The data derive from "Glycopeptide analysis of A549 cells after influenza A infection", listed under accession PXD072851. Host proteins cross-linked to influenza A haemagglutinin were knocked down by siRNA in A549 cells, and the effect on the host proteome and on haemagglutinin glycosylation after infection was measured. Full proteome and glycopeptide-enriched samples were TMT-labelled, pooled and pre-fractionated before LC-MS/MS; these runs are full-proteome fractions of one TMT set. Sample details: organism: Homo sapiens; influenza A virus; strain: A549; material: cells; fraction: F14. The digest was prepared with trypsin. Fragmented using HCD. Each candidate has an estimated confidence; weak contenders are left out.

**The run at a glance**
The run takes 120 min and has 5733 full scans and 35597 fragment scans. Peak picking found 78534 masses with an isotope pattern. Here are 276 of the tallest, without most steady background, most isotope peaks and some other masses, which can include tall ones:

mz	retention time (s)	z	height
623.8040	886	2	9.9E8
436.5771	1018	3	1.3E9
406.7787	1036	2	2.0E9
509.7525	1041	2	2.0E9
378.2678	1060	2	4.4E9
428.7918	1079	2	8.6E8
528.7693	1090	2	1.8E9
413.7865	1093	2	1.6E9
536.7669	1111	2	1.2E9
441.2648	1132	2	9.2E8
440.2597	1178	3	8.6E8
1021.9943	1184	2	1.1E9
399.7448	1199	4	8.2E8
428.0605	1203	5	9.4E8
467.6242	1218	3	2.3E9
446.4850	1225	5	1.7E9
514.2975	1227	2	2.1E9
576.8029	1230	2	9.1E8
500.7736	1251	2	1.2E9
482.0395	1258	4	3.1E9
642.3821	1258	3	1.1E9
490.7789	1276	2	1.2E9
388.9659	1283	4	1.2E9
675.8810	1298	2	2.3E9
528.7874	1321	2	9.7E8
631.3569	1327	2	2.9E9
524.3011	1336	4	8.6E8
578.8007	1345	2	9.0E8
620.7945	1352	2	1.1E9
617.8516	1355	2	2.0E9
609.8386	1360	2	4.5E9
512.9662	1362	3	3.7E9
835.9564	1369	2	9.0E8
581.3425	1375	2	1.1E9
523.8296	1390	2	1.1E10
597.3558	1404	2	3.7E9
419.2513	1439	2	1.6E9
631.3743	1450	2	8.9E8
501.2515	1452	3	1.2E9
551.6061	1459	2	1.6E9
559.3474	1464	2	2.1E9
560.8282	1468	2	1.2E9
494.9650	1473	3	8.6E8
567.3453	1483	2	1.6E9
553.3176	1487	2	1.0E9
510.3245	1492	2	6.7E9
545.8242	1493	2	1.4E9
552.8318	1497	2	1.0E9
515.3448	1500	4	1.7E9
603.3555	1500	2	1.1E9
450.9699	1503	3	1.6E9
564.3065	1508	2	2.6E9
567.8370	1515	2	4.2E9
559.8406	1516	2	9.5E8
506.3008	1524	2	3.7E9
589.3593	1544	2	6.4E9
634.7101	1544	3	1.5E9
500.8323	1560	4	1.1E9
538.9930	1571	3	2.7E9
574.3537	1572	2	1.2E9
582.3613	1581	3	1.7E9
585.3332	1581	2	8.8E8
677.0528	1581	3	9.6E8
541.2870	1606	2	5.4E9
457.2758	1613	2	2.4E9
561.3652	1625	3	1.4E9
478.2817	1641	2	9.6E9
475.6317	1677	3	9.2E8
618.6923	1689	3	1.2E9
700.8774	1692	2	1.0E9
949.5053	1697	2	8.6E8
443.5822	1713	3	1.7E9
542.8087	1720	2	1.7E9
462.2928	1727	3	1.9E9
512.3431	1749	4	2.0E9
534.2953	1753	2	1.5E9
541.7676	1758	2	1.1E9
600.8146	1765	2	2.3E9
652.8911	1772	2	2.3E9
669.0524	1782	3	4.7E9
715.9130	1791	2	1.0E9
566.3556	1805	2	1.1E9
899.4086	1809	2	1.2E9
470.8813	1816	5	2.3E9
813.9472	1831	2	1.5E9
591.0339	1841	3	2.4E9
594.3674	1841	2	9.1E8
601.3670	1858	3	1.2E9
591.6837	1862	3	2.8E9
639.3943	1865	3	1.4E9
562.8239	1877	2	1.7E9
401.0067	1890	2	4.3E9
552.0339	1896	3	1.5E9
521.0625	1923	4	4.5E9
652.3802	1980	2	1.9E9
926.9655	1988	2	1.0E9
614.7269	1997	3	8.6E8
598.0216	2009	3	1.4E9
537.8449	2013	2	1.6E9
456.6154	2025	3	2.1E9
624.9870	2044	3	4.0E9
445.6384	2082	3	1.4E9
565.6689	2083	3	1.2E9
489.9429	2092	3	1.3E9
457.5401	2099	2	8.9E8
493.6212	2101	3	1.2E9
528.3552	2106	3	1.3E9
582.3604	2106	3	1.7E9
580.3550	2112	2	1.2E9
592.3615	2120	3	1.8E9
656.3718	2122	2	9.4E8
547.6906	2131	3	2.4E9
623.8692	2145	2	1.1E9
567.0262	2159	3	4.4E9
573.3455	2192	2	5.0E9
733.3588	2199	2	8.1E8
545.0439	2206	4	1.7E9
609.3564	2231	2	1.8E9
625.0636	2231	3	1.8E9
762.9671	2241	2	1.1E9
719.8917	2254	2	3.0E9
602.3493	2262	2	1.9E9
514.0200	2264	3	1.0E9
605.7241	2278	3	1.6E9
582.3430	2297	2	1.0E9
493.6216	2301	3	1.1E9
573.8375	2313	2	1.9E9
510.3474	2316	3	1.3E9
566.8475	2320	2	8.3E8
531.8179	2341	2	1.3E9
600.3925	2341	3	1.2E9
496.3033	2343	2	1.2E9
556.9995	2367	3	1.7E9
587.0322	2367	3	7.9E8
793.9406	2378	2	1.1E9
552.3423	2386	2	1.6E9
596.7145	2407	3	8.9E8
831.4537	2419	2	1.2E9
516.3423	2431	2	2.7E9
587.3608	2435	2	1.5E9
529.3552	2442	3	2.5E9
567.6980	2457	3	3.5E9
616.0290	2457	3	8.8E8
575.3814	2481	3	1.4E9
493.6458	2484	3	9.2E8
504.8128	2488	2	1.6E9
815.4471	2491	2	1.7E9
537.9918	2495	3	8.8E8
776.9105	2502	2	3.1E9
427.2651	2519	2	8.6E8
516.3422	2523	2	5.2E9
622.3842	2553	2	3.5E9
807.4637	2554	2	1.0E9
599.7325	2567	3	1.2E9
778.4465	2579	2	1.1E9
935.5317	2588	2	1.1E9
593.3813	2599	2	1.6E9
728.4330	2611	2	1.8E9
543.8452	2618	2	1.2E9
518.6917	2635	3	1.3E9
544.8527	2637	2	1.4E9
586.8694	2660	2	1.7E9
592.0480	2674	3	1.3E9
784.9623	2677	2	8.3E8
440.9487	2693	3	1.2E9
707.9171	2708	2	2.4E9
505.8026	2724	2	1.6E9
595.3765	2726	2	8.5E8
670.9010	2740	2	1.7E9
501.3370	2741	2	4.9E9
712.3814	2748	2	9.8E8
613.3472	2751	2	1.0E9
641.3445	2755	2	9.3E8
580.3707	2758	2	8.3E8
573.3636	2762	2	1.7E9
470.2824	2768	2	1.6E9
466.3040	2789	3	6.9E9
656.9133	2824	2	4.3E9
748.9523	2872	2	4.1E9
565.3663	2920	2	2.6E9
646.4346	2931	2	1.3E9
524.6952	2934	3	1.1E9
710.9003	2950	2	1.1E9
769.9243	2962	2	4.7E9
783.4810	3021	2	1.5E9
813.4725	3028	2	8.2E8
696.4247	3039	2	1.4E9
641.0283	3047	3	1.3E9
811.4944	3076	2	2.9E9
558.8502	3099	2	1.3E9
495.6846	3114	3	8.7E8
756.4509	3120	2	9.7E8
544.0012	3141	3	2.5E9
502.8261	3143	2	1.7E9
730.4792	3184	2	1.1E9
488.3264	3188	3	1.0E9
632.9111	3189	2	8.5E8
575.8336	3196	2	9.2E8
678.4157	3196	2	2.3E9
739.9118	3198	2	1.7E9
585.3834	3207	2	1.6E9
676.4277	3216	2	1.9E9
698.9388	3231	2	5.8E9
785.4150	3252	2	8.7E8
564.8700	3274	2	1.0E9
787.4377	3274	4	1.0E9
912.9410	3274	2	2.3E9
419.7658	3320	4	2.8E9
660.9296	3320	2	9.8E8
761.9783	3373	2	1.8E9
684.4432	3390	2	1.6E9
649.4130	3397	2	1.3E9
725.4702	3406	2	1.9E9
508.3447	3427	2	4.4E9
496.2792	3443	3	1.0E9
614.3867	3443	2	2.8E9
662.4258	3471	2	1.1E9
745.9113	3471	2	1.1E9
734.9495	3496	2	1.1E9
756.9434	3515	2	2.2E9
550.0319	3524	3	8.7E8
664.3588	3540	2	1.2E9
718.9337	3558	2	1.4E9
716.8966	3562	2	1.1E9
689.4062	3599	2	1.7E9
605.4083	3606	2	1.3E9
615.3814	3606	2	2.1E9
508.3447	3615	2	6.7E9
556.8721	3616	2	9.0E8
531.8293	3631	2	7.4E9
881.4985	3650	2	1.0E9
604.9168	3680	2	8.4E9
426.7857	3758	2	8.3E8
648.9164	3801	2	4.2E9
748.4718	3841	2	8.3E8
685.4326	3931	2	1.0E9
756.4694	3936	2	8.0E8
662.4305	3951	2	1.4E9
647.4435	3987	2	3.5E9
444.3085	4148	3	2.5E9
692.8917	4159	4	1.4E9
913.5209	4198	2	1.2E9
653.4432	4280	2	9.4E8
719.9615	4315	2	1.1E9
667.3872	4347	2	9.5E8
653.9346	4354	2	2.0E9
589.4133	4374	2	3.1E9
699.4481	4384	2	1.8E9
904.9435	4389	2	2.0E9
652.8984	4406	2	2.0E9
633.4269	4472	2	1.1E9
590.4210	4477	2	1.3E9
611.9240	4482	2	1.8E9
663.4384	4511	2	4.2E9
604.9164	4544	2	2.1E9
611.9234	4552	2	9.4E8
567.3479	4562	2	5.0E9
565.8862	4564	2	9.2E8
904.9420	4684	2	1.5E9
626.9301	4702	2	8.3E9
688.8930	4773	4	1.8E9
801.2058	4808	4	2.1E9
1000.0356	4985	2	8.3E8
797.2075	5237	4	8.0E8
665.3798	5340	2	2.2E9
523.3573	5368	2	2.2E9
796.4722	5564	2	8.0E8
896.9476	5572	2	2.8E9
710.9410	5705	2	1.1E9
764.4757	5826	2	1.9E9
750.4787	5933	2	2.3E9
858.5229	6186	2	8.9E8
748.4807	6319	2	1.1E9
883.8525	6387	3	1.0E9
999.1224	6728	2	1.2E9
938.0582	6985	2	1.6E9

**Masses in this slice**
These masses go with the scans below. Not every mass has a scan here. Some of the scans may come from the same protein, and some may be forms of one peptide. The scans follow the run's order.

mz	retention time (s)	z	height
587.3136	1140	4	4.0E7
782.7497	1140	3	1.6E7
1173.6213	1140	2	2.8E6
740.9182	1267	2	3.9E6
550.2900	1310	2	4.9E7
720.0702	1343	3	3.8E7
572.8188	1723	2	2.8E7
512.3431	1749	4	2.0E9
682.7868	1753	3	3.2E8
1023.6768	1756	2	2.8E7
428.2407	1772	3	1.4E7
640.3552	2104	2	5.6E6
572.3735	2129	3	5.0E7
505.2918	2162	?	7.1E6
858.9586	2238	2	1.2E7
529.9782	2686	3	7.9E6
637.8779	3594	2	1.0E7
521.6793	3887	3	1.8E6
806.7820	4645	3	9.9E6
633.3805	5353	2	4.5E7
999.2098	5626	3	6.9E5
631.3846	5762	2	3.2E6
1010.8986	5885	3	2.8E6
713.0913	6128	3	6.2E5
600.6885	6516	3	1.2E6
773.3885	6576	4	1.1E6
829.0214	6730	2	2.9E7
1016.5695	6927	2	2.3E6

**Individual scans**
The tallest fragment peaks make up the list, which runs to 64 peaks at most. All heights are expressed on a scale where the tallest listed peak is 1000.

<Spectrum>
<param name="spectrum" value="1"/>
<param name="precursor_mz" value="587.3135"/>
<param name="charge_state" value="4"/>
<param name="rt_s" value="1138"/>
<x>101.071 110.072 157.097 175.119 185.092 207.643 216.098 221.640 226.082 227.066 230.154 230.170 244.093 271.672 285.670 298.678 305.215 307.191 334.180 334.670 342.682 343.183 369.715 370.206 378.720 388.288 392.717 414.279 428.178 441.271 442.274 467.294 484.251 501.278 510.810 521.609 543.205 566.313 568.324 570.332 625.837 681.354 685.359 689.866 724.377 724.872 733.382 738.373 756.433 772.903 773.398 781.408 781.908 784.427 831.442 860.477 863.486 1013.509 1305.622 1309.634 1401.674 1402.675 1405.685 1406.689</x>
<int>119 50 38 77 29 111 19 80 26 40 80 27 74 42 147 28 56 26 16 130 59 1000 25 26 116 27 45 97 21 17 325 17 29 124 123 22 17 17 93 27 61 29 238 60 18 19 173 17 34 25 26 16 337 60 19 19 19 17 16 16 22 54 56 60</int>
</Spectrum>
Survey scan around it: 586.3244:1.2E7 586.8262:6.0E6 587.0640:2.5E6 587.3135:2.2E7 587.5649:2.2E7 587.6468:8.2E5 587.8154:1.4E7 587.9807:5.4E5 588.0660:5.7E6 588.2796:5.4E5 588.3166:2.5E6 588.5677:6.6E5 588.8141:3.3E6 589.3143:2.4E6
Fragment assignments: 175.119 -> y1 +R; 501.278 -> y4 +PTQ; 467.294 -> y5++ +K(tmtpro); 510.810 -> y6++ +S; 568.324 -> y7++ +D; 625.837 -> y8++ +D; 689.866 -> y9++ +Q; 733.382 -> y10++ +S; 781.908 -> y11++ +P; 521.609 -> y11+++; 831.442 -> y12++ +V; 442.274 -> b1 +(tmtpro)-H; 221.640 -> b1++; 570.332 -> b2 +Q; 285.670 -> b2++; 685.359 -> b3 +D; 343.183 -> b3++; 784.427 -> b4 +V; 392.717 -> b4++; 484.251 -> y4-NH3; 681.354 -> y9-NH3++; 724.377 -> y10-H2O++; 724.872 -> y10-NH3++; 772.903 -> y11-H2O++; 773.398 -> y11-NH3++; 334.180 -> b3-H2O++; 334.670 -> b3-NH3++; 414.279 -> a1; 756.433 -> a4; 157.097 -> int PS-CO; 185.092 -> int PS; 216.098 -> int SQ; 244.093 -> int QD; 428.178 -> int PSQD; 543.205 -> int PSQDD; 101.071 -> imm(Q); 110.072 -> imm(H); 305.215 -> intact tag
Call: (tmtpro)-HQDVPSQDDSK(tmtpro)PTQR 99%

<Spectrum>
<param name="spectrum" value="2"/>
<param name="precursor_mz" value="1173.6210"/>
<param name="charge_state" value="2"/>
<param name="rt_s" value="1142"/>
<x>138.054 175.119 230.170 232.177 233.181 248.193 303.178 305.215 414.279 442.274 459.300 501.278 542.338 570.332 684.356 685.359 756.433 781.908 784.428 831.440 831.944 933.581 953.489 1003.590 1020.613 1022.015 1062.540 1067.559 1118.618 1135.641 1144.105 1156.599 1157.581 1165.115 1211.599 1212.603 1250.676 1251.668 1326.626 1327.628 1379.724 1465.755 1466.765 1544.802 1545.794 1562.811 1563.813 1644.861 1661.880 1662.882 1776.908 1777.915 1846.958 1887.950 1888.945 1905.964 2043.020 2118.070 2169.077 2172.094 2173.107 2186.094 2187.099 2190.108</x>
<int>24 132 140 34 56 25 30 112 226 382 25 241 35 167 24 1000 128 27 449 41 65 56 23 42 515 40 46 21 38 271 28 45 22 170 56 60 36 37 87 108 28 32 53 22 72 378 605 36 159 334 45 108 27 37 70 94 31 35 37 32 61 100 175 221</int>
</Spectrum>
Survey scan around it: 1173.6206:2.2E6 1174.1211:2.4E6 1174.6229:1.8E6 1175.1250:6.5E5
Same neutral mass as scan 1, in a different charge state and at about the same time. Recurring here: that scan's b1, b2, b3, b4, y1, y4, y11++ and y12++.
Fragment assignments: 175.119 -> y1 +R; 303.178 -> y2 +Q; 501.278 -> y4 +PT; 933.581 -> y5 +K(tmtpro); 1020.613 -> y6 +S; 1135.641 -> y7 +D; 1250.676 -> y8 +D; 1465.755 -> y10 +SQ; 1562.811 -> y11 +P; 781.908 -> y11++; 1661.880 -> y12 +V; 831.440 -> y12++; 1776.908 -> y13 +D; 442.274 -> b1 +(tmtpro)-H; 570.332 -> b2 +Q; 685.359 -> b3 +D; 784.428 -> b4 +V; 1211.599 -> b8; 1326.626 -> b9 +D; 1003.590 -> y6-NH3; 1118.618 -> y7-NH3; 1544.802 -> y11-H2O; 1545.794 -> y11-NH3; 1644.861 -> y12-NH3; 1887.950 -> y14-NH3; 414.279 -> a1; 542.338 -> a2; 756.433 -> a4; 1165.115 -> precursor-NH3++; 305.215 -> intact tag; 831.944 -> y12++ M+1; 1212.603 -> b8 M+1; 1327.628 -> b9 M+1; 1466.765 -> y10 M+1; 1563.813 -> y11 M+1; 1888.945 -> y14-NH3 M+1
Call: (tmtpro)-HQDVPSQDDSK(tmtpro)PTQR 99%

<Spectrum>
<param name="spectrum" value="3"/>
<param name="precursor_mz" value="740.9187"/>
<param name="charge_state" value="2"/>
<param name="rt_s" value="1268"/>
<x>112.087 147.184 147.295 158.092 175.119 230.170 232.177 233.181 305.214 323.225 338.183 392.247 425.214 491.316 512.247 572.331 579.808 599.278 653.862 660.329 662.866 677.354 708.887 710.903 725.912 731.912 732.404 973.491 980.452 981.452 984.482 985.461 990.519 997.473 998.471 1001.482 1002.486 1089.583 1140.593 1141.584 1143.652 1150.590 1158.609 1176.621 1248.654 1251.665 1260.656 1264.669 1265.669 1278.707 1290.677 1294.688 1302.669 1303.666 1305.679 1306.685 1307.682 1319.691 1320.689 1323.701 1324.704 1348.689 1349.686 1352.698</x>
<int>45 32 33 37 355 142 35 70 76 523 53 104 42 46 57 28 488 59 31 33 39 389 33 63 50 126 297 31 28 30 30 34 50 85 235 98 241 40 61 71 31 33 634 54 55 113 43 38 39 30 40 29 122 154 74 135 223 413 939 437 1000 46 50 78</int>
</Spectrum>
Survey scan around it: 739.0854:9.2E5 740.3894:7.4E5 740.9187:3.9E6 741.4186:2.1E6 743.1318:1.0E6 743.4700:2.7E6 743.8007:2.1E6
Fragment assignments: none made
Call: no reliable match

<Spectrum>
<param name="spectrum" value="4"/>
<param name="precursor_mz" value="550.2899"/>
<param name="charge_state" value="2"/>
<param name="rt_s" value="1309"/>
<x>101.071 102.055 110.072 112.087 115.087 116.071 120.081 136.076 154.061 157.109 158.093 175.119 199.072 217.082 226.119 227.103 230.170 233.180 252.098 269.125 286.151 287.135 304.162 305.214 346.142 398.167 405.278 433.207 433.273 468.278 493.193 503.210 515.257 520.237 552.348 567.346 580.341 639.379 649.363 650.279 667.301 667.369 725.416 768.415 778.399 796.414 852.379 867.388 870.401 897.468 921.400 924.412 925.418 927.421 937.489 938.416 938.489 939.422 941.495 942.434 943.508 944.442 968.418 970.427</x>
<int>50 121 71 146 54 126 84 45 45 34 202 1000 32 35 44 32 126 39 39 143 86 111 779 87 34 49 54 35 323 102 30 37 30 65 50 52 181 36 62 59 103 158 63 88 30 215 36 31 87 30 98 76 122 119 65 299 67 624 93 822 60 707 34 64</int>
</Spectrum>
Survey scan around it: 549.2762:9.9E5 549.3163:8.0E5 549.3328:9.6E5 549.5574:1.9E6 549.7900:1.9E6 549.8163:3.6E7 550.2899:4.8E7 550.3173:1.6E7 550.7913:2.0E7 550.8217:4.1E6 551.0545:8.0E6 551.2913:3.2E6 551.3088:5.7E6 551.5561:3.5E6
Fragment assignments: 175.119 -> y1 +R; 304.162 -> y2 +E; 433.207 -> y3 +E; 520.237 -> y4 +S; 667.301 -> y5 +F; 433.273 -> b2 +(tmtpro)-AG; 580.341 -> b3 +F; 667.369 -> b4 +S; 796.414 -> b5 +E; 157.109 -> y1-H2O; 158.093 -> y1-NH3; 286.151 -> y2-H2O; 287.135 -> y2-NH3; 503.210 -> y4-NH3; 650.279 -> y5-NH3; 649.363 -> b4-H2O; 778.399 -> b5-H2O; 405.278 -> a2; 552.348 -> a3; 639.379 -> a4; 199.072 -> int SE-H2O; 217.082 -> int SE; 493.193 -> int FSEE; 102.055 -> imm(E); 112.087 -> imm(R-NH3); 120.081 -> imm(F); 305.214 -> intact tag
Call: (tmtpro)-AGFSEER 65%; alternatively (tmtpro)-AGFESER 5%; alternatively something else 30%

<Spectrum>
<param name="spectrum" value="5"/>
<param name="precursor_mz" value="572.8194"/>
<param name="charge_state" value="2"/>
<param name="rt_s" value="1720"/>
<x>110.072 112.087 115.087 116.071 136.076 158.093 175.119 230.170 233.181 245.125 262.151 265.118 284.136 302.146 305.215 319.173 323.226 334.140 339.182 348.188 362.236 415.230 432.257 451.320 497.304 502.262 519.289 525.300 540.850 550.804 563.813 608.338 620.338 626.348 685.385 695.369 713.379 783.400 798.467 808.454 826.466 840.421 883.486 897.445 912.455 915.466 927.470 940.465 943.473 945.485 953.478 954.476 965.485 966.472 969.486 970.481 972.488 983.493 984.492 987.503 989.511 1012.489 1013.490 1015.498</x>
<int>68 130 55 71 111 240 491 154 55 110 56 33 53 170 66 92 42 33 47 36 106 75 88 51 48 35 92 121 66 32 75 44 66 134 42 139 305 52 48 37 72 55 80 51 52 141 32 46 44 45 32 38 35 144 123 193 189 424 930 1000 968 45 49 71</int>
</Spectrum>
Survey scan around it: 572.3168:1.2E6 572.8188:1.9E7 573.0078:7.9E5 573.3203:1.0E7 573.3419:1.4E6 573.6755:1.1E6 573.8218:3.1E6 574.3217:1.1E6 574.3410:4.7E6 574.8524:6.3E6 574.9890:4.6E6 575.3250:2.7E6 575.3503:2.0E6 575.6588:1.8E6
Fragment assignments: 175.119 -> y1 +R; 262.151 -> y2 +S; 319.173 -> y3 +G; 432.257 -> y4 +L; 519.289 -> y5 +S; 620.338 -> y6 +T; 783.400 -> y7 +Y; 362.236 -> b1 +(tmtpro)-G; 525.300 -> b2 +Y; 626.348 -> b3 +T; 713.379 -> b4 +S; 826.466 -> b5 +L; 883.486 -> b6 +G; 158.093 -> y1-NH3; 245.125 -> y2-NH3; 302.146 -> y3-NH3; 415.230 -> y4-NH3; 502.262 -> y5-NH3; 608.338 -> b3-H2O; 695.369 -> b4-H2O; 808.454 -> b5-H2O; 497.304 -> a2; 685.385 -> a4; 798.467 -> a5; 563.813 -> precursor-H2O++; 112.087 -> imm(R-NH3); 136.076 -> imm(Y); 305.215 -> intact tag
Call: (tmtpro)-GYTSLGSR 99%

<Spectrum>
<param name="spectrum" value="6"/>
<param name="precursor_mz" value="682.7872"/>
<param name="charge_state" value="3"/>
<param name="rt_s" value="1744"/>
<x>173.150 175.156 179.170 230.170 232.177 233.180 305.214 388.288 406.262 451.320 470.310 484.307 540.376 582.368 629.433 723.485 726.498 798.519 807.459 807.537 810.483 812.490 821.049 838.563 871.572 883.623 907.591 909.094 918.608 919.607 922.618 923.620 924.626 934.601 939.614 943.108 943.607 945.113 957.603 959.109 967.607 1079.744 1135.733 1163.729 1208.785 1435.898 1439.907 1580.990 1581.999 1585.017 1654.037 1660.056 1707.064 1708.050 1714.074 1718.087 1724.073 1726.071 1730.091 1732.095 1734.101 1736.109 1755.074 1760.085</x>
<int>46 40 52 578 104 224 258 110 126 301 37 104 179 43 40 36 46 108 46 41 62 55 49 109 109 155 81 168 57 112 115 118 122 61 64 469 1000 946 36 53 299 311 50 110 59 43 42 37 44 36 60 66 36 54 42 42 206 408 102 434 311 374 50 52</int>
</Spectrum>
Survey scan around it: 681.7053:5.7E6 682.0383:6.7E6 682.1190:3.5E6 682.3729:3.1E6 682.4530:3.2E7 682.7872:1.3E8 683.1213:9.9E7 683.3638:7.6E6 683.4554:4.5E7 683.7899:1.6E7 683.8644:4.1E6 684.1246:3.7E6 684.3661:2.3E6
Fragment assignments: 451.320 -> y1 +K(tmtpro); 883.623 -> y2 +K(tmtpro); 1079.744 -> y4 +PV; 540.376 -> y4++; 1208.785 -> y5 +E; 821.049 -> y6++ +K(tmtpro); 406.262 -> b1 +(tmtpro)-T; 838.563 -> b2 +K(tmtpro); 967.607 -> b3 +E; 484.307 -> b3++; 1163.729 -> b5 +PV; 582.368 -> b5++; 798.519 -> b6++ +K(tmtpro); 939.614 -> a3; 1135.733 -> a5; 629.433 -> int PVK(tmtpro); 305.214 -> intact tag
Call: (tmtpro)-TK(tmtpro)EPVK(tmtpro)K(tmtpro) 99%

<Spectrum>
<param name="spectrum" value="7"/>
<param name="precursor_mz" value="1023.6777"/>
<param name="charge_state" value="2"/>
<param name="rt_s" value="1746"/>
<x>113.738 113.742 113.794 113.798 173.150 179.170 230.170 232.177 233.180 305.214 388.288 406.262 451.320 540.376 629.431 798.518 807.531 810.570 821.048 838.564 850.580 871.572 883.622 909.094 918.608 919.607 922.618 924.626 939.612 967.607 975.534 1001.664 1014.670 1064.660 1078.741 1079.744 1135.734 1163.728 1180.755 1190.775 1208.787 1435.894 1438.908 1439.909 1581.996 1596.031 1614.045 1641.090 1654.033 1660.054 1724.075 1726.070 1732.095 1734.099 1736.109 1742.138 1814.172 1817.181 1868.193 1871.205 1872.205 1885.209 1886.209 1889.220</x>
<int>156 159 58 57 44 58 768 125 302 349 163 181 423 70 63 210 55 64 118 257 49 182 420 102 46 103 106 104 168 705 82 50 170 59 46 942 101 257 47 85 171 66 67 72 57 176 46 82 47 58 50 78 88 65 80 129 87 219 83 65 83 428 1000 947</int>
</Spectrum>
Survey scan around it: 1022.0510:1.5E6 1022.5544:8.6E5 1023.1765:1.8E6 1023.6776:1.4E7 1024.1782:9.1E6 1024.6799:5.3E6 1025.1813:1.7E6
The same neutral mass as scan 6, in a different charge state and at about the same time. The peaks in common include that scan's b5, b6++, y1, y2, y4, y4++, y5 and y6++.
Fragment assignments: 451.320 -> y1 +K(tmtpro); 883.622 -> y2 +K(tmtpro); 1079.744 -> y4 +PV; 540.376 -> y4++; 1208.787 -> y5 +E; 1641.090 -> y6 +K(tmtpro); 821.048 -> y6++; 406.262 -> b1 +(tmtpro)-T; 838.564 -> b2 +K(tmtpro); 967.607 -> b3 +E; 1064.660 -> b4 +P; 1163.728 -> b5 +V; 1596.031 -> b6 +K(tmtpro); 798.518 -> b6++; 1190.775 -> y5-H2O; 810.570 -> a2; 939.612 -> a3; 1135.734 -> a5; 1014.670 -> precursor-H2O++; 629.431 -> int PVK(tmtpro); 305.214 -> intact tag
Call: (tmtpro)-TK(tmtpro)EPVK(tmtpro)K(tmtpro) 99%

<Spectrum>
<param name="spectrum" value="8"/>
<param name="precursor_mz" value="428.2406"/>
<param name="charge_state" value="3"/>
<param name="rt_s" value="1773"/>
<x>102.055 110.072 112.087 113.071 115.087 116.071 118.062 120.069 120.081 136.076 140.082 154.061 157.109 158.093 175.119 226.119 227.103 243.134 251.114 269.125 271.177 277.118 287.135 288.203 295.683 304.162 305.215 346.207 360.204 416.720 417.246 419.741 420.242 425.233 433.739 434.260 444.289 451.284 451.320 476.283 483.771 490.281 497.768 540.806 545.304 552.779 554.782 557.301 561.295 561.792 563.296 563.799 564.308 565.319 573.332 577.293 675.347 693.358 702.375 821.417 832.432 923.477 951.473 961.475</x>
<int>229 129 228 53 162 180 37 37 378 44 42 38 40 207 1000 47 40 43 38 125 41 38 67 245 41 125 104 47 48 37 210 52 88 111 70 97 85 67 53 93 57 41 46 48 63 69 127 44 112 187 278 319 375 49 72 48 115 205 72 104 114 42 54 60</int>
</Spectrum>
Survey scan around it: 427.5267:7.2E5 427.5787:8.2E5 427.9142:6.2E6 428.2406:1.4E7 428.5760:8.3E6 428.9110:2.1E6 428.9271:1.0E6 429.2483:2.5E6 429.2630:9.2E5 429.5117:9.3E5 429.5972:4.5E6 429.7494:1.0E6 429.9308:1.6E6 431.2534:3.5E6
Fragment assignments: 175.119 -> y1 +R; 304.162 -> y2 +E; 417.246 -> y3 +L; 693.358 -> y5 +EF; 425.233 -> y6++ +R; 434.260 -> b1 +(tmtpro)-E; 295.683 -> b2++ +R; 360.204 -> b3++ +E; 433.739 -> b4++ +F; 490.281 -> b5++ +L; 157.109 -> y1-H2O; 158.093 -> y1-NH3; 287.135 -> y2-NH3; 675.347 -> y5-H2O; 832.432 -> y6-NH3; 416.720 -> y6-NH3++; 573.332 -> b2-NH3; 702.375 -> b3-NH3; 243.134 -> int LE; 277.118 -> int EF; 102.055 -> imm(E); 112.087 -> imm(R-NH3); 120.081 -> imm(F); 305.215 -> intact tag
Call: (tmtpro)-EREFLER 95%

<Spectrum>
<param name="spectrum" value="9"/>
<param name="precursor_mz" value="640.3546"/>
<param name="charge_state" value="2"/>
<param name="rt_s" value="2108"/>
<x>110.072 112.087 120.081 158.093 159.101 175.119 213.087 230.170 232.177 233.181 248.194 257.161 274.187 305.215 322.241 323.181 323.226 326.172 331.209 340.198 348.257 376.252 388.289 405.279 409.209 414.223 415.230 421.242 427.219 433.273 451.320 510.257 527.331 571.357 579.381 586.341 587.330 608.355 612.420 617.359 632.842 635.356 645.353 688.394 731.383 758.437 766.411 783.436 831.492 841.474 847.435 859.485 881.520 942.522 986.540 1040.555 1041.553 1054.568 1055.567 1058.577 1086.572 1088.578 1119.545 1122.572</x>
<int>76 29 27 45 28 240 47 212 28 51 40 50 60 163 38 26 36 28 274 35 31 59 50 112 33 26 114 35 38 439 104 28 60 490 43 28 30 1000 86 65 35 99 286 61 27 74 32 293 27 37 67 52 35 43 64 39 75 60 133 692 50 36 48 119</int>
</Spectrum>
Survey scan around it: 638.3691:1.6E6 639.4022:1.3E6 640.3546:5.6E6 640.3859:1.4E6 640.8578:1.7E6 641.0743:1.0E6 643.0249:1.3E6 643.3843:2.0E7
Fragment assignments: 175.119 -> y1 +R; 274.187 -> y2 +V; 635.356 -> y5 +LTM(ox); 847.435 -> y7 +PD; 433.273 -> b1 +(tmtpro)-Q; 645.353 -> b3 +PD; 758.437 -> b4 +L; 859.485 -> b5 +T; 158.093 -> y1-NH3; 257.161 -> y2-NH3; 571.357 -> y5-CH4SO; 783.436 -> y7-CH4SO; 841.474 -> b5-H2O; 942.522 -> b6-CH4SO; 405.279 -> a1; 617.359 -> a3; 831.492 -> a5; 608.355 -> precursor-CH4SO++; 326.172 -> int PDL; 427.219 -> int PDLT; 112.087 -> imm(R-NH3); 305.215 -> intact tag
Call: (tmtpro)-QPDLTM(ox)VR 99%

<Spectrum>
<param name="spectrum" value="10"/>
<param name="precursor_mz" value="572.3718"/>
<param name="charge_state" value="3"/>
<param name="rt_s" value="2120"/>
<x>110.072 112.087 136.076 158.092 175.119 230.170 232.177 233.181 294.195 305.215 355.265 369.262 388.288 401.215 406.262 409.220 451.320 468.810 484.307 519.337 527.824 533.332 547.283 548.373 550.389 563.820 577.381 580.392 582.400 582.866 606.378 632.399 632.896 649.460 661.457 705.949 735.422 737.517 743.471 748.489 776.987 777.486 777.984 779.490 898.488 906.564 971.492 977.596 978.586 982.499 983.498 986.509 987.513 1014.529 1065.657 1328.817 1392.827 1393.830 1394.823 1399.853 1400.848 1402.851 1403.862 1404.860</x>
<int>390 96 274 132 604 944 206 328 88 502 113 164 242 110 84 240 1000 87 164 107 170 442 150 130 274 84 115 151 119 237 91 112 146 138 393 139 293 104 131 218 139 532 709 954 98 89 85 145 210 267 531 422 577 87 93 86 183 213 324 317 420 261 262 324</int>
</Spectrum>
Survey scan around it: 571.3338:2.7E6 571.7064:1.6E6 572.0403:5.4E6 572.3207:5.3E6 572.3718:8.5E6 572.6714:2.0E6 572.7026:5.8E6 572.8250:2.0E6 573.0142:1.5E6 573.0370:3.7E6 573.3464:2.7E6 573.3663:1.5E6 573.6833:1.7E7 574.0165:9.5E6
Fragment assignments: 451.320 -> y1 +K(tmtpro); 661.457 -> y3 +PI; 748.489 -> y4 +S; 978.586 -> y6 +TE; 737.517 -> b1 +(tmtpro)-K(tmtpro); 369.262 -> b1++; 484.307 -> b3++ +TE; 527.824 -> b4++ +S; 632.896 -> b6++ +PI; 305.215 -> intact tag
Call: (tmtpro)-K(tmtpro)TESPIK(tmtpro) 50%; alternatively (tmtpro)-K(tmtpro)AGAEVVK(tmtpro) isolated at M+1 25%; alternatively something else 25%

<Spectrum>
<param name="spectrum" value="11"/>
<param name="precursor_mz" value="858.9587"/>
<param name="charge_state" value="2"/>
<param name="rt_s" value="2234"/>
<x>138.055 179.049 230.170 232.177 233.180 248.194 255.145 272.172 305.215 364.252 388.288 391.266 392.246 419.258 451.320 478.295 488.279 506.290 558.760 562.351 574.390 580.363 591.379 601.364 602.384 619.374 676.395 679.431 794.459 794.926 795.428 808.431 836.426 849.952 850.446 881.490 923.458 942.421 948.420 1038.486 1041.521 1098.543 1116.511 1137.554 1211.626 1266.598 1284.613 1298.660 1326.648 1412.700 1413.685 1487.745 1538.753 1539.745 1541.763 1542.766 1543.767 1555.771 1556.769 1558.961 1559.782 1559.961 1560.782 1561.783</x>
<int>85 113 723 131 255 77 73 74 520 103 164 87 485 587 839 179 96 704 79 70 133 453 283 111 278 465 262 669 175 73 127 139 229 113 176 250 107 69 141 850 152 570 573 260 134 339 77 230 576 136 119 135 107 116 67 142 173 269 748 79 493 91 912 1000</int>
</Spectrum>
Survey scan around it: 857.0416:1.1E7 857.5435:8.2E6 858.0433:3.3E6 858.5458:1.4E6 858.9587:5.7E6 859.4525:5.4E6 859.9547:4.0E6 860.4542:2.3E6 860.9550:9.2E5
Fragment assignments: 451.320 -> y1 +K(tmtpro); 580.363 -> y2 +E; 679.431 -> y3 +V; 794.459 -> y4 +D; 881.490 -> y5 +S; 1041.521 -> y6 +C(cam); 1098.543 -> y7 +G; 1211.626 -> y8 +I; 1298.660 -> y9 +S; 419.258 -> b1 +(tmtpro)-N; 506.290 -> b2 +S; 619.374 -> b3 +I; 676.395 -> b4 +G; 836.426 -> b5 +C(cam); 923.458 -> b6 +S; 1038.486 -> b7 +D; 1137.554 -> b8 +V; 1266.598 -> b9 +E; 562.351 -> y2-H2O; 488.279 -> b2-H2O; 601.364 -> b3-H2O; 391.266 -> a1; 478.295 -> a2; 591.379 -> a3; 808.431 -> a5; 849.952 -> precursor-H2O++; 850.446 -> precursor-NH3++; 305.215 -> intact tag
Call: (tmtpro)-NSIGC(cam)SDVEK(tmtpro) 99%
Likely also present: (tmtpro)-SPLPAGPSSC(cam)TSPR (2+, m/z 859.45): 272.172 -> y2; 602.384 -> b3; 948.420 -> y9; 1116.511 -> y11; 1326.648 -> y13; 1543.767 -> b13

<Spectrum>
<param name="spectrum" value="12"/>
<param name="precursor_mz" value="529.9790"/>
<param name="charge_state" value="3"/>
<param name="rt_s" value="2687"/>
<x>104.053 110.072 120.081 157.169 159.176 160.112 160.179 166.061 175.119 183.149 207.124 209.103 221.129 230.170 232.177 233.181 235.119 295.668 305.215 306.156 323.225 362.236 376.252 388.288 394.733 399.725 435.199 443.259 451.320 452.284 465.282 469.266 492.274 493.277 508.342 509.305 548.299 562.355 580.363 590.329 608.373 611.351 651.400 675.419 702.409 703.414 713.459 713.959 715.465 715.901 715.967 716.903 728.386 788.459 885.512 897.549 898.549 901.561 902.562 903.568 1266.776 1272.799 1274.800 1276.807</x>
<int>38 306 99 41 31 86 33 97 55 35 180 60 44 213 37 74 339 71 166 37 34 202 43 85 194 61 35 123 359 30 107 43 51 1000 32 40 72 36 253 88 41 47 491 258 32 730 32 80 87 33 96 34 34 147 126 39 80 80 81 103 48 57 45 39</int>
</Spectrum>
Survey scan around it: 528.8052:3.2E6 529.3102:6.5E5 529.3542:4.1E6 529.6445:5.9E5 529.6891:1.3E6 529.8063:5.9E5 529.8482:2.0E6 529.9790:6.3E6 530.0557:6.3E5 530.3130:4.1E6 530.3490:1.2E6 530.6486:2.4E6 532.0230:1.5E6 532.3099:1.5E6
Fragment assignments: 451.320 -> y1 +K(tmtpro); 580.363 -> y2 +E; 651.400 -> y3 +A; 788.459 -> y4 +H; 394.733 -> y4++; 885.512 -> y5 +P; 443.259 -> y5++; 362.236 -> b1 +(tmtpro)-G; 493.277 -> b2 +M; 590.329 -> b3 +P; 703.414 -> b4 +L; 469.266 -> b6++ +PH; 562.355 -> y2-H2O; 465.282 -> a2; 675.419 -> a4; 207.124 -> int PH-CO; 209.103 -> int HA; 235.119 -> int PH; 306.156 -> int PHA; 435.199 -> int PHAE; 104.053 -> imm(M); 110.072 -> imm(H); 305.215 -> intact tag
Call: (tmtpro)-GMPLPHAEK(tmtpro) 99%

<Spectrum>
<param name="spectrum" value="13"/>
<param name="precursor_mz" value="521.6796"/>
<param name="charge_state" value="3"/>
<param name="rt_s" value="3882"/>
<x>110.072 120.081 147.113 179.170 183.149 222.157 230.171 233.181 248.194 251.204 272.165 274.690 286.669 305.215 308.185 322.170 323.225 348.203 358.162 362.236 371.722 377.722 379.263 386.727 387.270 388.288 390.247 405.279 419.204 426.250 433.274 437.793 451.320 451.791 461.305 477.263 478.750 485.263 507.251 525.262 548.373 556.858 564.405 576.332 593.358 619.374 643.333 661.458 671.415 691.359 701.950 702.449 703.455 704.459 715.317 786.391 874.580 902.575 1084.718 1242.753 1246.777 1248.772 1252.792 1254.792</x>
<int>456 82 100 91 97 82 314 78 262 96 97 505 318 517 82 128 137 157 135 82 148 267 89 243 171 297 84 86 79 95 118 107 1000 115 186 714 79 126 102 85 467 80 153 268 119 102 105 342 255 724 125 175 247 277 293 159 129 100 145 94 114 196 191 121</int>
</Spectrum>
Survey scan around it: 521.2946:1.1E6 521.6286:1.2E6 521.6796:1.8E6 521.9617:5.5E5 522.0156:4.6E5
Fragment assignments: 451.320 -> y1 +K(tmtpro); 564.405 -> y2 +L; 661.458 -> y3 +P; 902.575 -> b5; 451.791 -> b5++; 556.858 -> b7++ +PL; 671.415 -> b3-NH3; 874.580 -> a5; 305.215 -> intact tag
Call: (tmtpro)-RINLTPLK(tmtpro) 60%; alternatively (tmtpro)-QLLSRLPK(tmtpro) 5%; alternatively something else 35%

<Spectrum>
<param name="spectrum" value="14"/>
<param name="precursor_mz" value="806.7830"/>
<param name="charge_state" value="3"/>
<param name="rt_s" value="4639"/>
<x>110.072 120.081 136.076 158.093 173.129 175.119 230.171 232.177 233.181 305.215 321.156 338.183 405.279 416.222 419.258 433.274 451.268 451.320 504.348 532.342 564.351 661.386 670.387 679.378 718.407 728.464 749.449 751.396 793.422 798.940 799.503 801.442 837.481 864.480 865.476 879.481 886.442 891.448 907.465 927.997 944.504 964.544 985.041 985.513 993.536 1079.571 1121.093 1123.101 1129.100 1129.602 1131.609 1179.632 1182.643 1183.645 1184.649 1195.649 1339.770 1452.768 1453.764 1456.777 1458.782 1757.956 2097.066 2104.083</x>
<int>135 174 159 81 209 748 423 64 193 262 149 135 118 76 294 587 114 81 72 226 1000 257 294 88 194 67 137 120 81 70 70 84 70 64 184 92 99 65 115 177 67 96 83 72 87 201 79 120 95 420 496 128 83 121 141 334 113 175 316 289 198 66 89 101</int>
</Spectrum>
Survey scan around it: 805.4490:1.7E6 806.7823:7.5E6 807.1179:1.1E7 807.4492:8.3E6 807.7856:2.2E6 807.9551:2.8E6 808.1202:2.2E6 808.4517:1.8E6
Fragment assignments: 175.119 -> y1 +R; 338.183 -> y2 +Y; 451.268 -> y3 +L; 564.351 -> y4 +L; 679.378 -> y5 +D; 793.422 -> y6 +N; 907.465 -> y7 +N; 1339.770 -> y8 +K(tmtpro); 670.387 -> y8++; 1757.956 -> y12; 879.481 -> y12++; 993.536 -> y14++ +VE; 433.274 -> b1 +(tmtpro)-Q; 532.342 -> b2 +V; 661.386 -> b3 +E; 718.407 -> b4 +G; 865.476 -> b5 +F; 964.544 -> b6 +V; 1079.571 -> b7 +D; 927.997 -> b11++; 158.093 -> y1-NH3; 321.156 -> y2-NH3; 405.279 -> a1; 504.348 -> a2; 837.481 -> a5; 120.081 -> imm(F); 136.076 -> imm(Y); 305.215 -> intact tag
Call: (tmtpro)-QVEGFVDK(tmtpro)NNDLLYR 99%

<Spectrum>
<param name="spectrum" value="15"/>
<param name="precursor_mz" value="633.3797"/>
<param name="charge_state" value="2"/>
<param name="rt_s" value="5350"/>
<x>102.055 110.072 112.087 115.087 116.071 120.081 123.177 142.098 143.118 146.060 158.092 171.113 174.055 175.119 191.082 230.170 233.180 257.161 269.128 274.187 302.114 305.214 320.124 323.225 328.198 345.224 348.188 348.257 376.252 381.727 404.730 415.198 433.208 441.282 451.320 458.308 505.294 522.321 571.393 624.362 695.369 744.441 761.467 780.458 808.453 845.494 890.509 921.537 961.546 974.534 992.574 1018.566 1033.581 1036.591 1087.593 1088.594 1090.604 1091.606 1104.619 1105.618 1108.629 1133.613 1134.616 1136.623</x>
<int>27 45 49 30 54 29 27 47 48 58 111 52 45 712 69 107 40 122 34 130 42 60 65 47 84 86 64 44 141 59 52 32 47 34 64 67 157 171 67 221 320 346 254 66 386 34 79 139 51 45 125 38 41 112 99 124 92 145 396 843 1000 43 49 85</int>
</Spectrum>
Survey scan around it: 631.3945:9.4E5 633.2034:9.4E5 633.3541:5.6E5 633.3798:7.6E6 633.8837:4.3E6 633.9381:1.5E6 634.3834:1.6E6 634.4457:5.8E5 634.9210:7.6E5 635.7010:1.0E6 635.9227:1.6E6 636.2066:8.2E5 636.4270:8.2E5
Fragment assignments: 175.119 -> y1 +R; 274.187 -> y2 +V; 345.224 -> y3 +A; 458.308 -> y4 +L; 571.393 -> y5 +L; 761.467 -> y6 +W(kyn); 890.509 -> y7 +E; 376.252 -> b1 +(tmtpro)-A; 505.294 -> b2 +E; 695.369 -> b3 +W(kyn); 808.453 -> b4 +L; 921.537 -> b5 +L; 992.574 -> b6 +A; 158.092 -> y1-NH3; 257.161 -> y2-NH3; 328.198 -> y3-NH3; 441.282 -> y4-NH3; 744.441 -> y6-NH3; 348.257 -> a1; 780.458 -> a4; 143.118 -> int AV-CO; 171.113 -> int AV; 302.114 -> int EW(kyn)-H2O; 320.124 -> int EW(kyn); 415.198 -> int EW(kyn)L-H2O; 433.208 -> int EW(kyn)L; 102.055 -> imm(E); 112.087 -> imm(R-NH3); 305.214 -> intact tag
Call: (tmtpro)-AEW(kyn)LLAVR 90%

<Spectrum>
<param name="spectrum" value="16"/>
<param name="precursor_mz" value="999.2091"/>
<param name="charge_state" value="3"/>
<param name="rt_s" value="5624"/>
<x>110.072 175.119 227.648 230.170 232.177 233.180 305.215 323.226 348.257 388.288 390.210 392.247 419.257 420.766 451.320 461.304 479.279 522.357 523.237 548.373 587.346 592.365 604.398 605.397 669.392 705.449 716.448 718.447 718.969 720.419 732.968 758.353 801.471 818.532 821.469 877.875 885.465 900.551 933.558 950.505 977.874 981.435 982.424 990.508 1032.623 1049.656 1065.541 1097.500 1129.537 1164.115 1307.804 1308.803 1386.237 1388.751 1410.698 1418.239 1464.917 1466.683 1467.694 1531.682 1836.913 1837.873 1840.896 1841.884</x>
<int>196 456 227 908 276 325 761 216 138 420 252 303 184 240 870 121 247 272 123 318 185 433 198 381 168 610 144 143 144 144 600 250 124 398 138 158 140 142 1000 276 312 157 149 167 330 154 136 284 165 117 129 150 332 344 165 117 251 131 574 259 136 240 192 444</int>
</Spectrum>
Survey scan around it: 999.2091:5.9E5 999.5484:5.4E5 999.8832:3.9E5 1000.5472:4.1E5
Fragment assignments: 451.320 -> y1 +K(tmtpro); 522.357 -> y2 +A; 669.392 -> y3 +M(ox); 885.465 -> y5 +TD; 1129.537 -> y7 +DE; 1531.682 -> y10 +PW(kyn)D; 392.247 -> b1 +(tmtpro)-S; 479.279 -> b2 +S; 592.365 -> b3 +I; 705.449 -> b4 +L; 818.532 -> b5 +L; 933.558 -> b6 +D; 1032.623 -> b7 +V; 1464.917 -> b8 +K(tmtpro); 732.968 -> b8++; 1164.115 -> b15++; 605.397 -> y3-CH4SO; 720.419 -> y4-CH4SO; 821.469 -> y5-CH4SO; 1065.541 -> y7-CH4SO; 1467.694 -> y10-CH4SO; 977.874 -> precursor-CH4SO+++; 305.215 -> intact tag
Call: (tmtpro)-SSILLDVK(tmtpro)PW(kyn)DDETDM(ox)AK(tmtpro) 85%; alternatively something else 15%

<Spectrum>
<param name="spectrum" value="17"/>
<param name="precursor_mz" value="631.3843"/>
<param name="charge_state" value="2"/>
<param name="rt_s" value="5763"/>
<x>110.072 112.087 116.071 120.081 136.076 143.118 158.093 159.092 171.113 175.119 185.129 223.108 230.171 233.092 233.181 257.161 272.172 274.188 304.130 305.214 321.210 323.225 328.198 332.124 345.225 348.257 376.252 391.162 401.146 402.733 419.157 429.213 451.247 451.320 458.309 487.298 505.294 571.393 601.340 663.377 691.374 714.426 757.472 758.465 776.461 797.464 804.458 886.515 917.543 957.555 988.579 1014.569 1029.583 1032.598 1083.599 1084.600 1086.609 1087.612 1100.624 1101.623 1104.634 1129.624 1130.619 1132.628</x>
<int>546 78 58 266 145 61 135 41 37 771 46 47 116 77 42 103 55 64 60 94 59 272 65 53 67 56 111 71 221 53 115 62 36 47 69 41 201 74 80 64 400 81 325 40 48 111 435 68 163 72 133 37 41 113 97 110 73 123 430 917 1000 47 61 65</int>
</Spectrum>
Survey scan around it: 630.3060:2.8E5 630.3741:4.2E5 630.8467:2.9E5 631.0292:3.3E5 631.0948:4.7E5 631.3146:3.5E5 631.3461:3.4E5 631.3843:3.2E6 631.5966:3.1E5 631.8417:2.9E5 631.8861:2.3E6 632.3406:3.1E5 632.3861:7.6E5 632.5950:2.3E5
Against scan 15, the neutral mass is about 3.99 Da lighter. Shared peaks include that scan's b1, b2, y1, y2, y3, y4 and y5. Moved by the same mass: that scan's b3 to 691.374, b4 to 804.458, b5 to 917.543, b6 to 988.579, y6 to 757.472.
Fragment assignments: 175.119 -> y1 +R; 274.188 -> y2 +V; 345.225 -> y3 +A; 458.309 -> y4 +L; 571.393 -> y5 +L; 757.472 -> y6 +W; 886.515 -> y7 +E; 376.252 -> b1 +(tmtpro)-A; 505.294 -> b2 +E; 691.374 -> b3 +W; 804.458 -> b4 +L; 917.543 -> b5 +L; 988.579 -> b6 +A; 158.093 -> y1-NH3; 257.161 -> y2-NH3; 328.198 -> y3-NH3; 348.257 -> a1; 663.377 -> a3; 776.461 -> a4; 429.213 -> int EWL; 112.087 -> imm(R-NH3); 159.092 -> imm(W); 305.214 -> intact tag
Call: (tmtpro)-AEWLLAVR 99%

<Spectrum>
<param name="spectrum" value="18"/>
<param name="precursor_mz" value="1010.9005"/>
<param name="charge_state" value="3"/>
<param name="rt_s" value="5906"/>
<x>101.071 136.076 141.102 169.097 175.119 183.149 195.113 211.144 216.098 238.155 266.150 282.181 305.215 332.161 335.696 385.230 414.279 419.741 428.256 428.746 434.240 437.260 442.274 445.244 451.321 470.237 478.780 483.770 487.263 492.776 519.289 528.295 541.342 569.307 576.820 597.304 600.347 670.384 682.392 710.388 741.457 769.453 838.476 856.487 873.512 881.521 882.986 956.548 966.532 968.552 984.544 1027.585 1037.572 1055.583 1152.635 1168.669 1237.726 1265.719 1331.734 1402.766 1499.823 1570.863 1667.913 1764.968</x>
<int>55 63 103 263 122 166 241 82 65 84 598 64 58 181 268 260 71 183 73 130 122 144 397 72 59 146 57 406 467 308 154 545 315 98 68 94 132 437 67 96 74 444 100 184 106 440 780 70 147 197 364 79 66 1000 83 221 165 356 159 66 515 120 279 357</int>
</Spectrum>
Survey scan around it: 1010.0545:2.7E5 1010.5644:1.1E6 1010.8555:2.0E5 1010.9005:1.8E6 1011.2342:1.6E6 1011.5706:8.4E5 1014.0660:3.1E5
Fragment assignments: 175.119 -> y1 +R; 487.263 -> y4 +PSQ; 600.347 -> y5 +L; 881.521 -> y8 +PLA; 968.552 -> y9 +S; 1168.669 -> y11 +LS; 1331.734 -> y12 +Y; 1402.766 -> y13 +A; 1499.823 -> y14 +P; 1570.863 -> y15 +A; 1667.913 -> y16 +P; 1764.968 -> y17 +P; 882.986 -> y17++; 442.274 -> b1 +(tmtpro)-H; 541.342 -> b2 +V; 670.384 -> b3 +E; 335.696 -> b3++; 769.453 -> b4 +V; 385.230 -> b4++; 856.487 -> b5 +S; 428.746 -> b5++; 984.544 -> b6 +Q; 492.776 -> b6++; 1055.583 -> b7 +A; 528.295 -> b7++; 1152.635 -> b8 +P; 576.820 -> b8++; 1265.719 -> b9 +L; 470.237 -> y4-NH3; 838.476 -> b5-H2O; 419.741 -> b5-H2O++; 966.532 -> b6-H2O; 483.770 -> b6-H2O++; 1037.572 -> b7-H2O; 519.289 -> b7-H2O++; 414.279 -> a1; 741.457 -> a4; 956.548 -> a6; 1027.585 -> a7; 1237.726 -> a9; 141.102 -> int AP-CO; 169.097 -> int AP; 183.149 -> int PL-CO; 195.113 -> int PP; 211.144 -> int PL; 216.098 -> int SQ; 266.150 -> int PPA; 282.181 -> int APL; 332.161 -> int PAY; 434.240 -> int PPAPA; 445.244 -> int PAYL; 597.304 -> int PPAPAY; 101.071 -> imm(Q); 136.076 -> imm(Y); 305.215 -> intact tag
Call: (tmtpro)-HVEVSQAPLPPAPAYLSSPLALPSQR isolated at M+1 85%; alternatively (tmtpro)-HVEVSQAPLPPAPAYSLSPLALPSQR isolated at M+1 10%

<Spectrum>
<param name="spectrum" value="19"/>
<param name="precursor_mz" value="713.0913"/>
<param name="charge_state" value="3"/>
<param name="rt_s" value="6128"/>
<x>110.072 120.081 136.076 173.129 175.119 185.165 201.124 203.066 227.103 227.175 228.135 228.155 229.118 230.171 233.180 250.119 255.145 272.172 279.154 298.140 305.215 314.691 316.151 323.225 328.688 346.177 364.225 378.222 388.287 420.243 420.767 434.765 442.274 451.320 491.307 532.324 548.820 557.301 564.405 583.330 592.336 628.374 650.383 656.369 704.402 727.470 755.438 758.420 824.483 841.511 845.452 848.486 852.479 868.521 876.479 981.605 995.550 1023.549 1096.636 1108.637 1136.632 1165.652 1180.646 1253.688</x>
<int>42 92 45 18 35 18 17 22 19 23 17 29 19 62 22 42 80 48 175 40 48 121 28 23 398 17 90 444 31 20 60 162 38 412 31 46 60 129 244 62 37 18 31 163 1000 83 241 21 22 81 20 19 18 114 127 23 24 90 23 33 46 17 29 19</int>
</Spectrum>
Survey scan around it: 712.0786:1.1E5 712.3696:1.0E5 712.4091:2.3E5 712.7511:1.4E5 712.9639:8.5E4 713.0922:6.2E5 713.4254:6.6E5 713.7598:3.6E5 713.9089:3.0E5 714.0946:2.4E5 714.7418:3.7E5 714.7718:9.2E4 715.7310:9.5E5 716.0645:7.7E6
Fragment assignments: 451.320 -> y1 +K(tmtpro); 564.405 -> y2 +I; 727.470 -> y3 +Y; 841.511 -> y4 +N; 442.274 -> b1 +(tmtpro)-H; 557.301 -> b2 +D; 279.154 -> b2++; 656.369 -> b3 +V; 328.688 -> b3++; 755.438 -> b4 +V; 378.222 -> b4++; 868.521 -> b5 +I; 434.765 -> b5++; 981.605 -> b6 +L; 491.307 -> b6++; 1096.636 -> b7 +D; 548.820 -> b7++; 592.336 -> b8++ +S; 824.483 -> y4-NH3; 1165.652 -> b8-H2O; 583.330 -> b8-H2O++; 628.374 -> a3; 173.129 -> int SL-CO; 201.124 -> int SL; 203.066 -> int DS; 227.175 -> int IL; 228.135 -> int LN; 229.118 -> int LD; 298.140 -> int LDS-H2O; 316.151 -> int LDS; 110.072 -> imm(H); 136.076 -> imm(Y); 305.215 -> intact tag
Call: (tmtpro)-HDVVILDSLNYIK(tmtpro) 99%

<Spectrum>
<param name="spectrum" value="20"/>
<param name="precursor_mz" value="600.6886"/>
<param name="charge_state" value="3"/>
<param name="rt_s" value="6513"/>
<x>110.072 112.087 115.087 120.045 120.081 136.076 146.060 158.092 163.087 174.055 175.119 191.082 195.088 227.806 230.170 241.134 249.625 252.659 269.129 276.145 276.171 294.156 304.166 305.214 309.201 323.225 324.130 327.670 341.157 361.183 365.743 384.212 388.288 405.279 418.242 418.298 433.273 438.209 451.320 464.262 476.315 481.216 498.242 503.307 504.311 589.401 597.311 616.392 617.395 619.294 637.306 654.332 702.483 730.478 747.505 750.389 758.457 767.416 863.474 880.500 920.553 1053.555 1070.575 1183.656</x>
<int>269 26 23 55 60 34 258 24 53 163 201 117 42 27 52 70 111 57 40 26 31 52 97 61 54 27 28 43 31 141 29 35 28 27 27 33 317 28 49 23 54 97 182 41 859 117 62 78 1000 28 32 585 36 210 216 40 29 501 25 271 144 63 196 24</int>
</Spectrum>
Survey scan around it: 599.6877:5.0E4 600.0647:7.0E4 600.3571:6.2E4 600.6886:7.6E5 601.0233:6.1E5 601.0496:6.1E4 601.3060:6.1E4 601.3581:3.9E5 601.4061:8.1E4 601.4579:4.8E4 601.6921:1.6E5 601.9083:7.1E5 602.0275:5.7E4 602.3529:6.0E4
Fragment assignments: 175.119 -> y1 +R; 361.183 -> y3 +GE; 498.242 -> y4 +H; 249.625 -> y4++; 597.311 -> y5 +V; 654.332 -> y6 +G; 327.670 -> y6++; 767.416 -> y7 +L; 384.212 -> y7++; 880.500 -> y8 +L; 1070.575 -> y9 +W(kyn); 1183.656 -> y10 +I; 433.273 -> b1 +(tmtpro)-Q; 504.311 -> b2 +A; 617.395 -> b3 +L; 730.478 -> b4 +I; 920.553 -> b5 +W(kyn); 158.092 -> y1-NH3; 481.216 -> y4-NH3; 637.306 -> y6-NH3; 750.389 -> y7-NH3; 863.474 -> y8-NH3; 1053.555 -> y9-NH3; 405.279 -> a1; 476.315 -> a2; 589.401 -> a3; 702.483 -> a4; 195.088 -> int HG; 276.171 -> int IW(kyn)-CO; 294.156 -> int GVH; 304.166 -> int IW(kyn); 324.130 -> int HGE; 110.072 -> imm(H); 112.087 -> imm(R-NH3); 305.214 -> intact tag
Call: (tmtpro)-QALIW(kyn)LLGVHGER 90%

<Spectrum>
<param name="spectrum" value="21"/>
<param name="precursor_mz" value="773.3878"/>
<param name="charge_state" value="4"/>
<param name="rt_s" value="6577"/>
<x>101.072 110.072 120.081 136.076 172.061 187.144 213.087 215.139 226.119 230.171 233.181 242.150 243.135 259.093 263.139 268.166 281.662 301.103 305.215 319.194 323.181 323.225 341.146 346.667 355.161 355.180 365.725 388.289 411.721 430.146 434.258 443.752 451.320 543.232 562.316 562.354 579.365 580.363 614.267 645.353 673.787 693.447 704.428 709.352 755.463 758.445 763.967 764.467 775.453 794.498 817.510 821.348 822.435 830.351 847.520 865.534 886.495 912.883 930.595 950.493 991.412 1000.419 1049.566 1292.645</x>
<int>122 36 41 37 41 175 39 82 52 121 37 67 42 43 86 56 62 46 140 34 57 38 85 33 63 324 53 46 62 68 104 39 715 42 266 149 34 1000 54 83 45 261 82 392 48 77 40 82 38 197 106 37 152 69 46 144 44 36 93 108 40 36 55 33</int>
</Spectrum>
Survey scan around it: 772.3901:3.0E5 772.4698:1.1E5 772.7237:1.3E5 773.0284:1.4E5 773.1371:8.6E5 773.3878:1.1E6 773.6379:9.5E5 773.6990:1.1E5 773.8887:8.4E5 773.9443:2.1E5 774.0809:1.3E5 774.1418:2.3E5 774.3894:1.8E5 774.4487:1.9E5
Fragment assignments: none made
Call: no confident match

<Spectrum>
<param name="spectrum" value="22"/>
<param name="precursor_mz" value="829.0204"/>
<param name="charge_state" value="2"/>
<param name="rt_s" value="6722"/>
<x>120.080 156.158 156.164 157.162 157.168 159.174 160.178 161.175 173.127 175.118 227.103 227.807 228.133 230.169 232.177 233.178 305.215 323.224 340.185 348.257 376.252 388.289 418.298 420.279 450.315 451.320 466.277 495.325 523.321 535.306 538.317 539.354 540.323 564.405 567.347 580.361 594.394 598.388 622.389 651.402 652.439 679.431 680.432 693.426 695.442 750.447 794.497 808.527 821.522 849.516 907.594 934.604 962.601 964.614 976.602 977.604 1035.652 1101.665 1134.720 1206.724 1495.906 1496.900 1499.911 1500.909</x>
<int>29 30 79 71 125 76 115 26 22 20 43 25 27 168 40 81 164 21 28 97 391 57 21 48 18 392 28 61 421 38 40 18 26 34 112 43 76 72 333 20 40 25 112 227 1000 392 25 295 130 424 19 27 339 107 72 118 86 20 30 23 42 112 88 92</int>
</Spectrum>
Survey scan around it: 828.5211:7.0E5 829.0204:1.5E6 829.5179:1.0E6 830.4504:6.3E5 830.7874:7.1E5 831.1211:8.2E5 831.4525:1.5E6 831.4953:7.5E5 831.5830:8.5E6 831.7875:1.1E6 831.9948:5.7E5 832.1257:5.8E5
Fragment assignments: 451.320 -> y1 +K(tmtpro); 598.388 -> y2 +F; 695.442 -> y3 +P; 808.527 -> y4 +L; 907.594 -> y5 +V; 964.614 -> y6 +G; 1035.652 -> y7 +A; 1134.720 -> y8 +V; 376.252 -> b1 +(tmtpro)-A; 523.321 -> b2 +F; 622.389 -> b3 +V; 693.426 -> b4 +A; 750.447 -> b5 +G; 849.516 -> b6 +V; 962.601 -> b7 +L; 1206.724 -> b9 +PF; 348.257 -> a1; 495.325 -> a2; 594.394 -> a3; 821.522 -> a6; 934.604 -> a7; 228.133 -> int VAG; 120.080 -> imm(F); 305.215 -> intact tag
Call: (tmtpro)-AFVAGVLPFK(tmtpro) 99%

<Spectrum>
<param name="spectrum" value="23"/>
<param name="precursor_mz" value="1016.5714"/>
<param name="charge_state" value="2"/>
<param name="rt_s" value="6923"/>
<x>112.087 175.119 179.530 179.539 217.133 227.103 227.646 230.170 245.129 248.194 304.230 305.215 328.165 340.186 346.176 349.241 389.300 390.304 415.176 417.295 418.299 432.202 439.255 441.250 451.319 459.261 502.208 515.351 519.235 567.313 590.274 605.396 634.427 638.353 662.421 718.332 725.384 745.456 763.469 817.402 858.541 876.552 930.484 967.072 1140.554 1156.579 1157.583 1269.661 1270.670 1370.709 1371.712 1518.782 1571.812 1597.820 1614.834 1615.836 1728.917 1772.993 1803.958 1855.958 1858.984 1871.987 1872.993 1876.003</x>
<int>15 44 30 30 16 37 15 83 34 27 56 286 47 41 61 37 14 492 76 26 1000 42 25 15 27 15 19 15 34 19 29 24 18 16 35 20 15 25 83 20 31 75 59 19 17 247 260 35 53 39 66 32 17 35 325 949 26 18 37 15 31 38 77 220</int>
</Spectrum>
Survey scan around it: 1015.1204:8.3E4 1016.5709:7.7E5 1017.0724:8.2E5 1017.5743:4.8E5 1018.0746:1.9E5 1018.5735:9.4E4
Fragment assignments: 175.119 -> y1 +R; 432.202 -> y3 +PC(cam); 519.235 -> y4 +S; 590.274 -> y5 +A; 718.332 -> y6 +Q; 817.402 -> y7 +V; 930.484 -> y8 +L; 1156.579 -> y10 +PE; 1269.661 -> y11 +I; 1370.709 -> y12 +T; 1614.834 -> y14 +PF; 418.299 -> b1 +(tmtpro)-L; 515.351 -> b2 +P; 662.421 -> b3 +F; 763.469 -> b4 +T; 876.552 -> b5 +I; 415.176 -> y3-NH3; 502.208 -> y4-NH3; 1597.820 -> y14-NH3; 745.456 -> b4-H2O; 858.541 -> b5-H2O; 390.304 -> a1; 634.427 -> a3; 217.133 -> int PF-CO; 227.103 -> int PE; 245.129 -> int PF; 328.165 -> int PFT-H2O; 340.186 -> int IPE; 346.176 -> int PFT; 439.255 -> int PELV; 459.261 -> int PFTI; 567.313 -> int PELVQ; 638.353 -> int PELVQA; 112.087 -> imm(R-NH3); 305.215 -> intact tag; 1157.583 -> y10 M+1; 1270.670 -> y11 M+1
Call: (tmtpro)-LPFTIPELVQASPC(cam)R 99%

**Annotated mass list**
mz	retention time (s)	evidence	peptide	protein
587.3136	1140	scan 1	(tmtpro)-HQDVPSQDDSK(tmtpro)PTQR	AASDHPPT
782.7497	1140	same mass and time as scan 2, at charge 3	(tmtpro)-HQDVPSQDDSK(tmtpro)PTQR	AASDHPPT
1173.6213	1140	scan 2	(tmtpro)-HQDVPSQDDSK(tmtpro)PTQR	AASDHPPT
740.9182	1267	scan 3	no label	-
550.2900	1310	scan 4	(tmtpro)-AGFSEER (uncertain)	-
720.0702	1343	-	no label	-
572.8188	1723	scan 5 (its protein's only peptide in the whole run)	(tmtpro)-GYTSLGSR	FLAD1 (rests on one peptide)
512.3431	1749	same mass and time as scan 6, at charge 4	(tmtpro)-TK(tmtpro)EPVK(tmtpro)K(tmtpro)	HNRNPD
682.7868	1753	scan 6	(tmtpro)-TK(tmtpro)EPVK(tmtpro)K(tmtpro)	HNRNPD
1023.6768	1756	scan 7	(tmtpro)-TK(tmtpro)EPVK(tmtpro)K(tmtpro)	HNRNPD
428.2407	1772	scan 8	(tmtpro)-EREFLER	SPTY2D1 (or a close relative)
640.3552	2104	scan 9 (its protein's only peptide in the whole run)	(tmtpro)-QPDLTM(ox)VR	GAN (rests on one peptide)
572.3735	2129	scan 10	(tmtpro)-K(tmtpro)TESPIK(tmtpro) (uncertain)	MORC2, if the peptide is right
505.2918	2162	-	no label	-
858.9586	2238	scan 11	(tmtpro)-NSIGC(cam)SDVEK(tmtpro)	PAXBP1
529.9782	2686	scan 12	(tmtpro)-GMPLPHAEK(tmtpro)	SPTY2D1
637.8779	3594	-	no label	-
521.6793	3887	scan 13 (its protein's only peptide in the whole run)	(tmtpro)-RINLTPLK(tmtpro) (uncertain)	CHAF1B, if the peptide is right (rests on one peptide)
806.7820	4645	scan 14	(tmtpro)-QVEGFVDK(tmtpro)NNDLLYR	MYO1B
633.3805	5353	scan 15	(tmtpro)-AEW(kyn)LLAVR	AASDHPPT
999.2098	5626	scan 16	(tmtpro)-SSILLDVK(tmtpro)PW(kyn)DDETDM(ox)AK(tmtpro)	EEF1B2
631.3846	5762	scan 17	(tmtpro)-AEWLLAVR	AASDHPPT
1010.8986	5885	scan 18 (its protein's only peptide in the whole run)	(tmtpro)-HVEVSQAPLPPAPAYLSSPLALPSQR isolated at M+1	IKBKG (rests on one peptide)
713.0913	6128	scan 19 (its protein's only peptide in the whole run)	(tmtpro)-HDVVILDSLNYIK(tmtpro)	KTI12 (rests on one peptide)
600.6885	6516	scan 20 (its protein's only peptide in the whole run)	(tmtpro)-QALIW(kyn)LLGVHGER	AP4B1 (rests on one peptide)
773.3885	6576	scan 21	no label	-
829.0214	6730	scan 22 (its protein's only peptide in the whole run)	(tmtpro)-AFVAGVLPFK(tmtpro)	RTCA (rests on one peptide)
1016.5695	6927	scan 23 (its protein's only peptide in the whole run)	(tmtpro)-LPFTIPELVQASPC(cam)R	ERN1 (rests on one peptide)

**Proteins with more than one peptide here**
- Scans 1, 2, 15 and 17: 2 peptides of L-aminoadipate-semialdehyde dehydrogenase-phosphopantetheinyl transferase (AASDHPPT, Q9NRN7). These scans cover residues 31-38 and 253-267 of its 309 residues.
- Scans 8 and 12: 2 peptides of Protein SPT2 homolog (SPTY2D1, Q68D10). These scans cover residues 204-210 and 255-263 of its 685 residues. 1 of the peptides could also come from a close relative.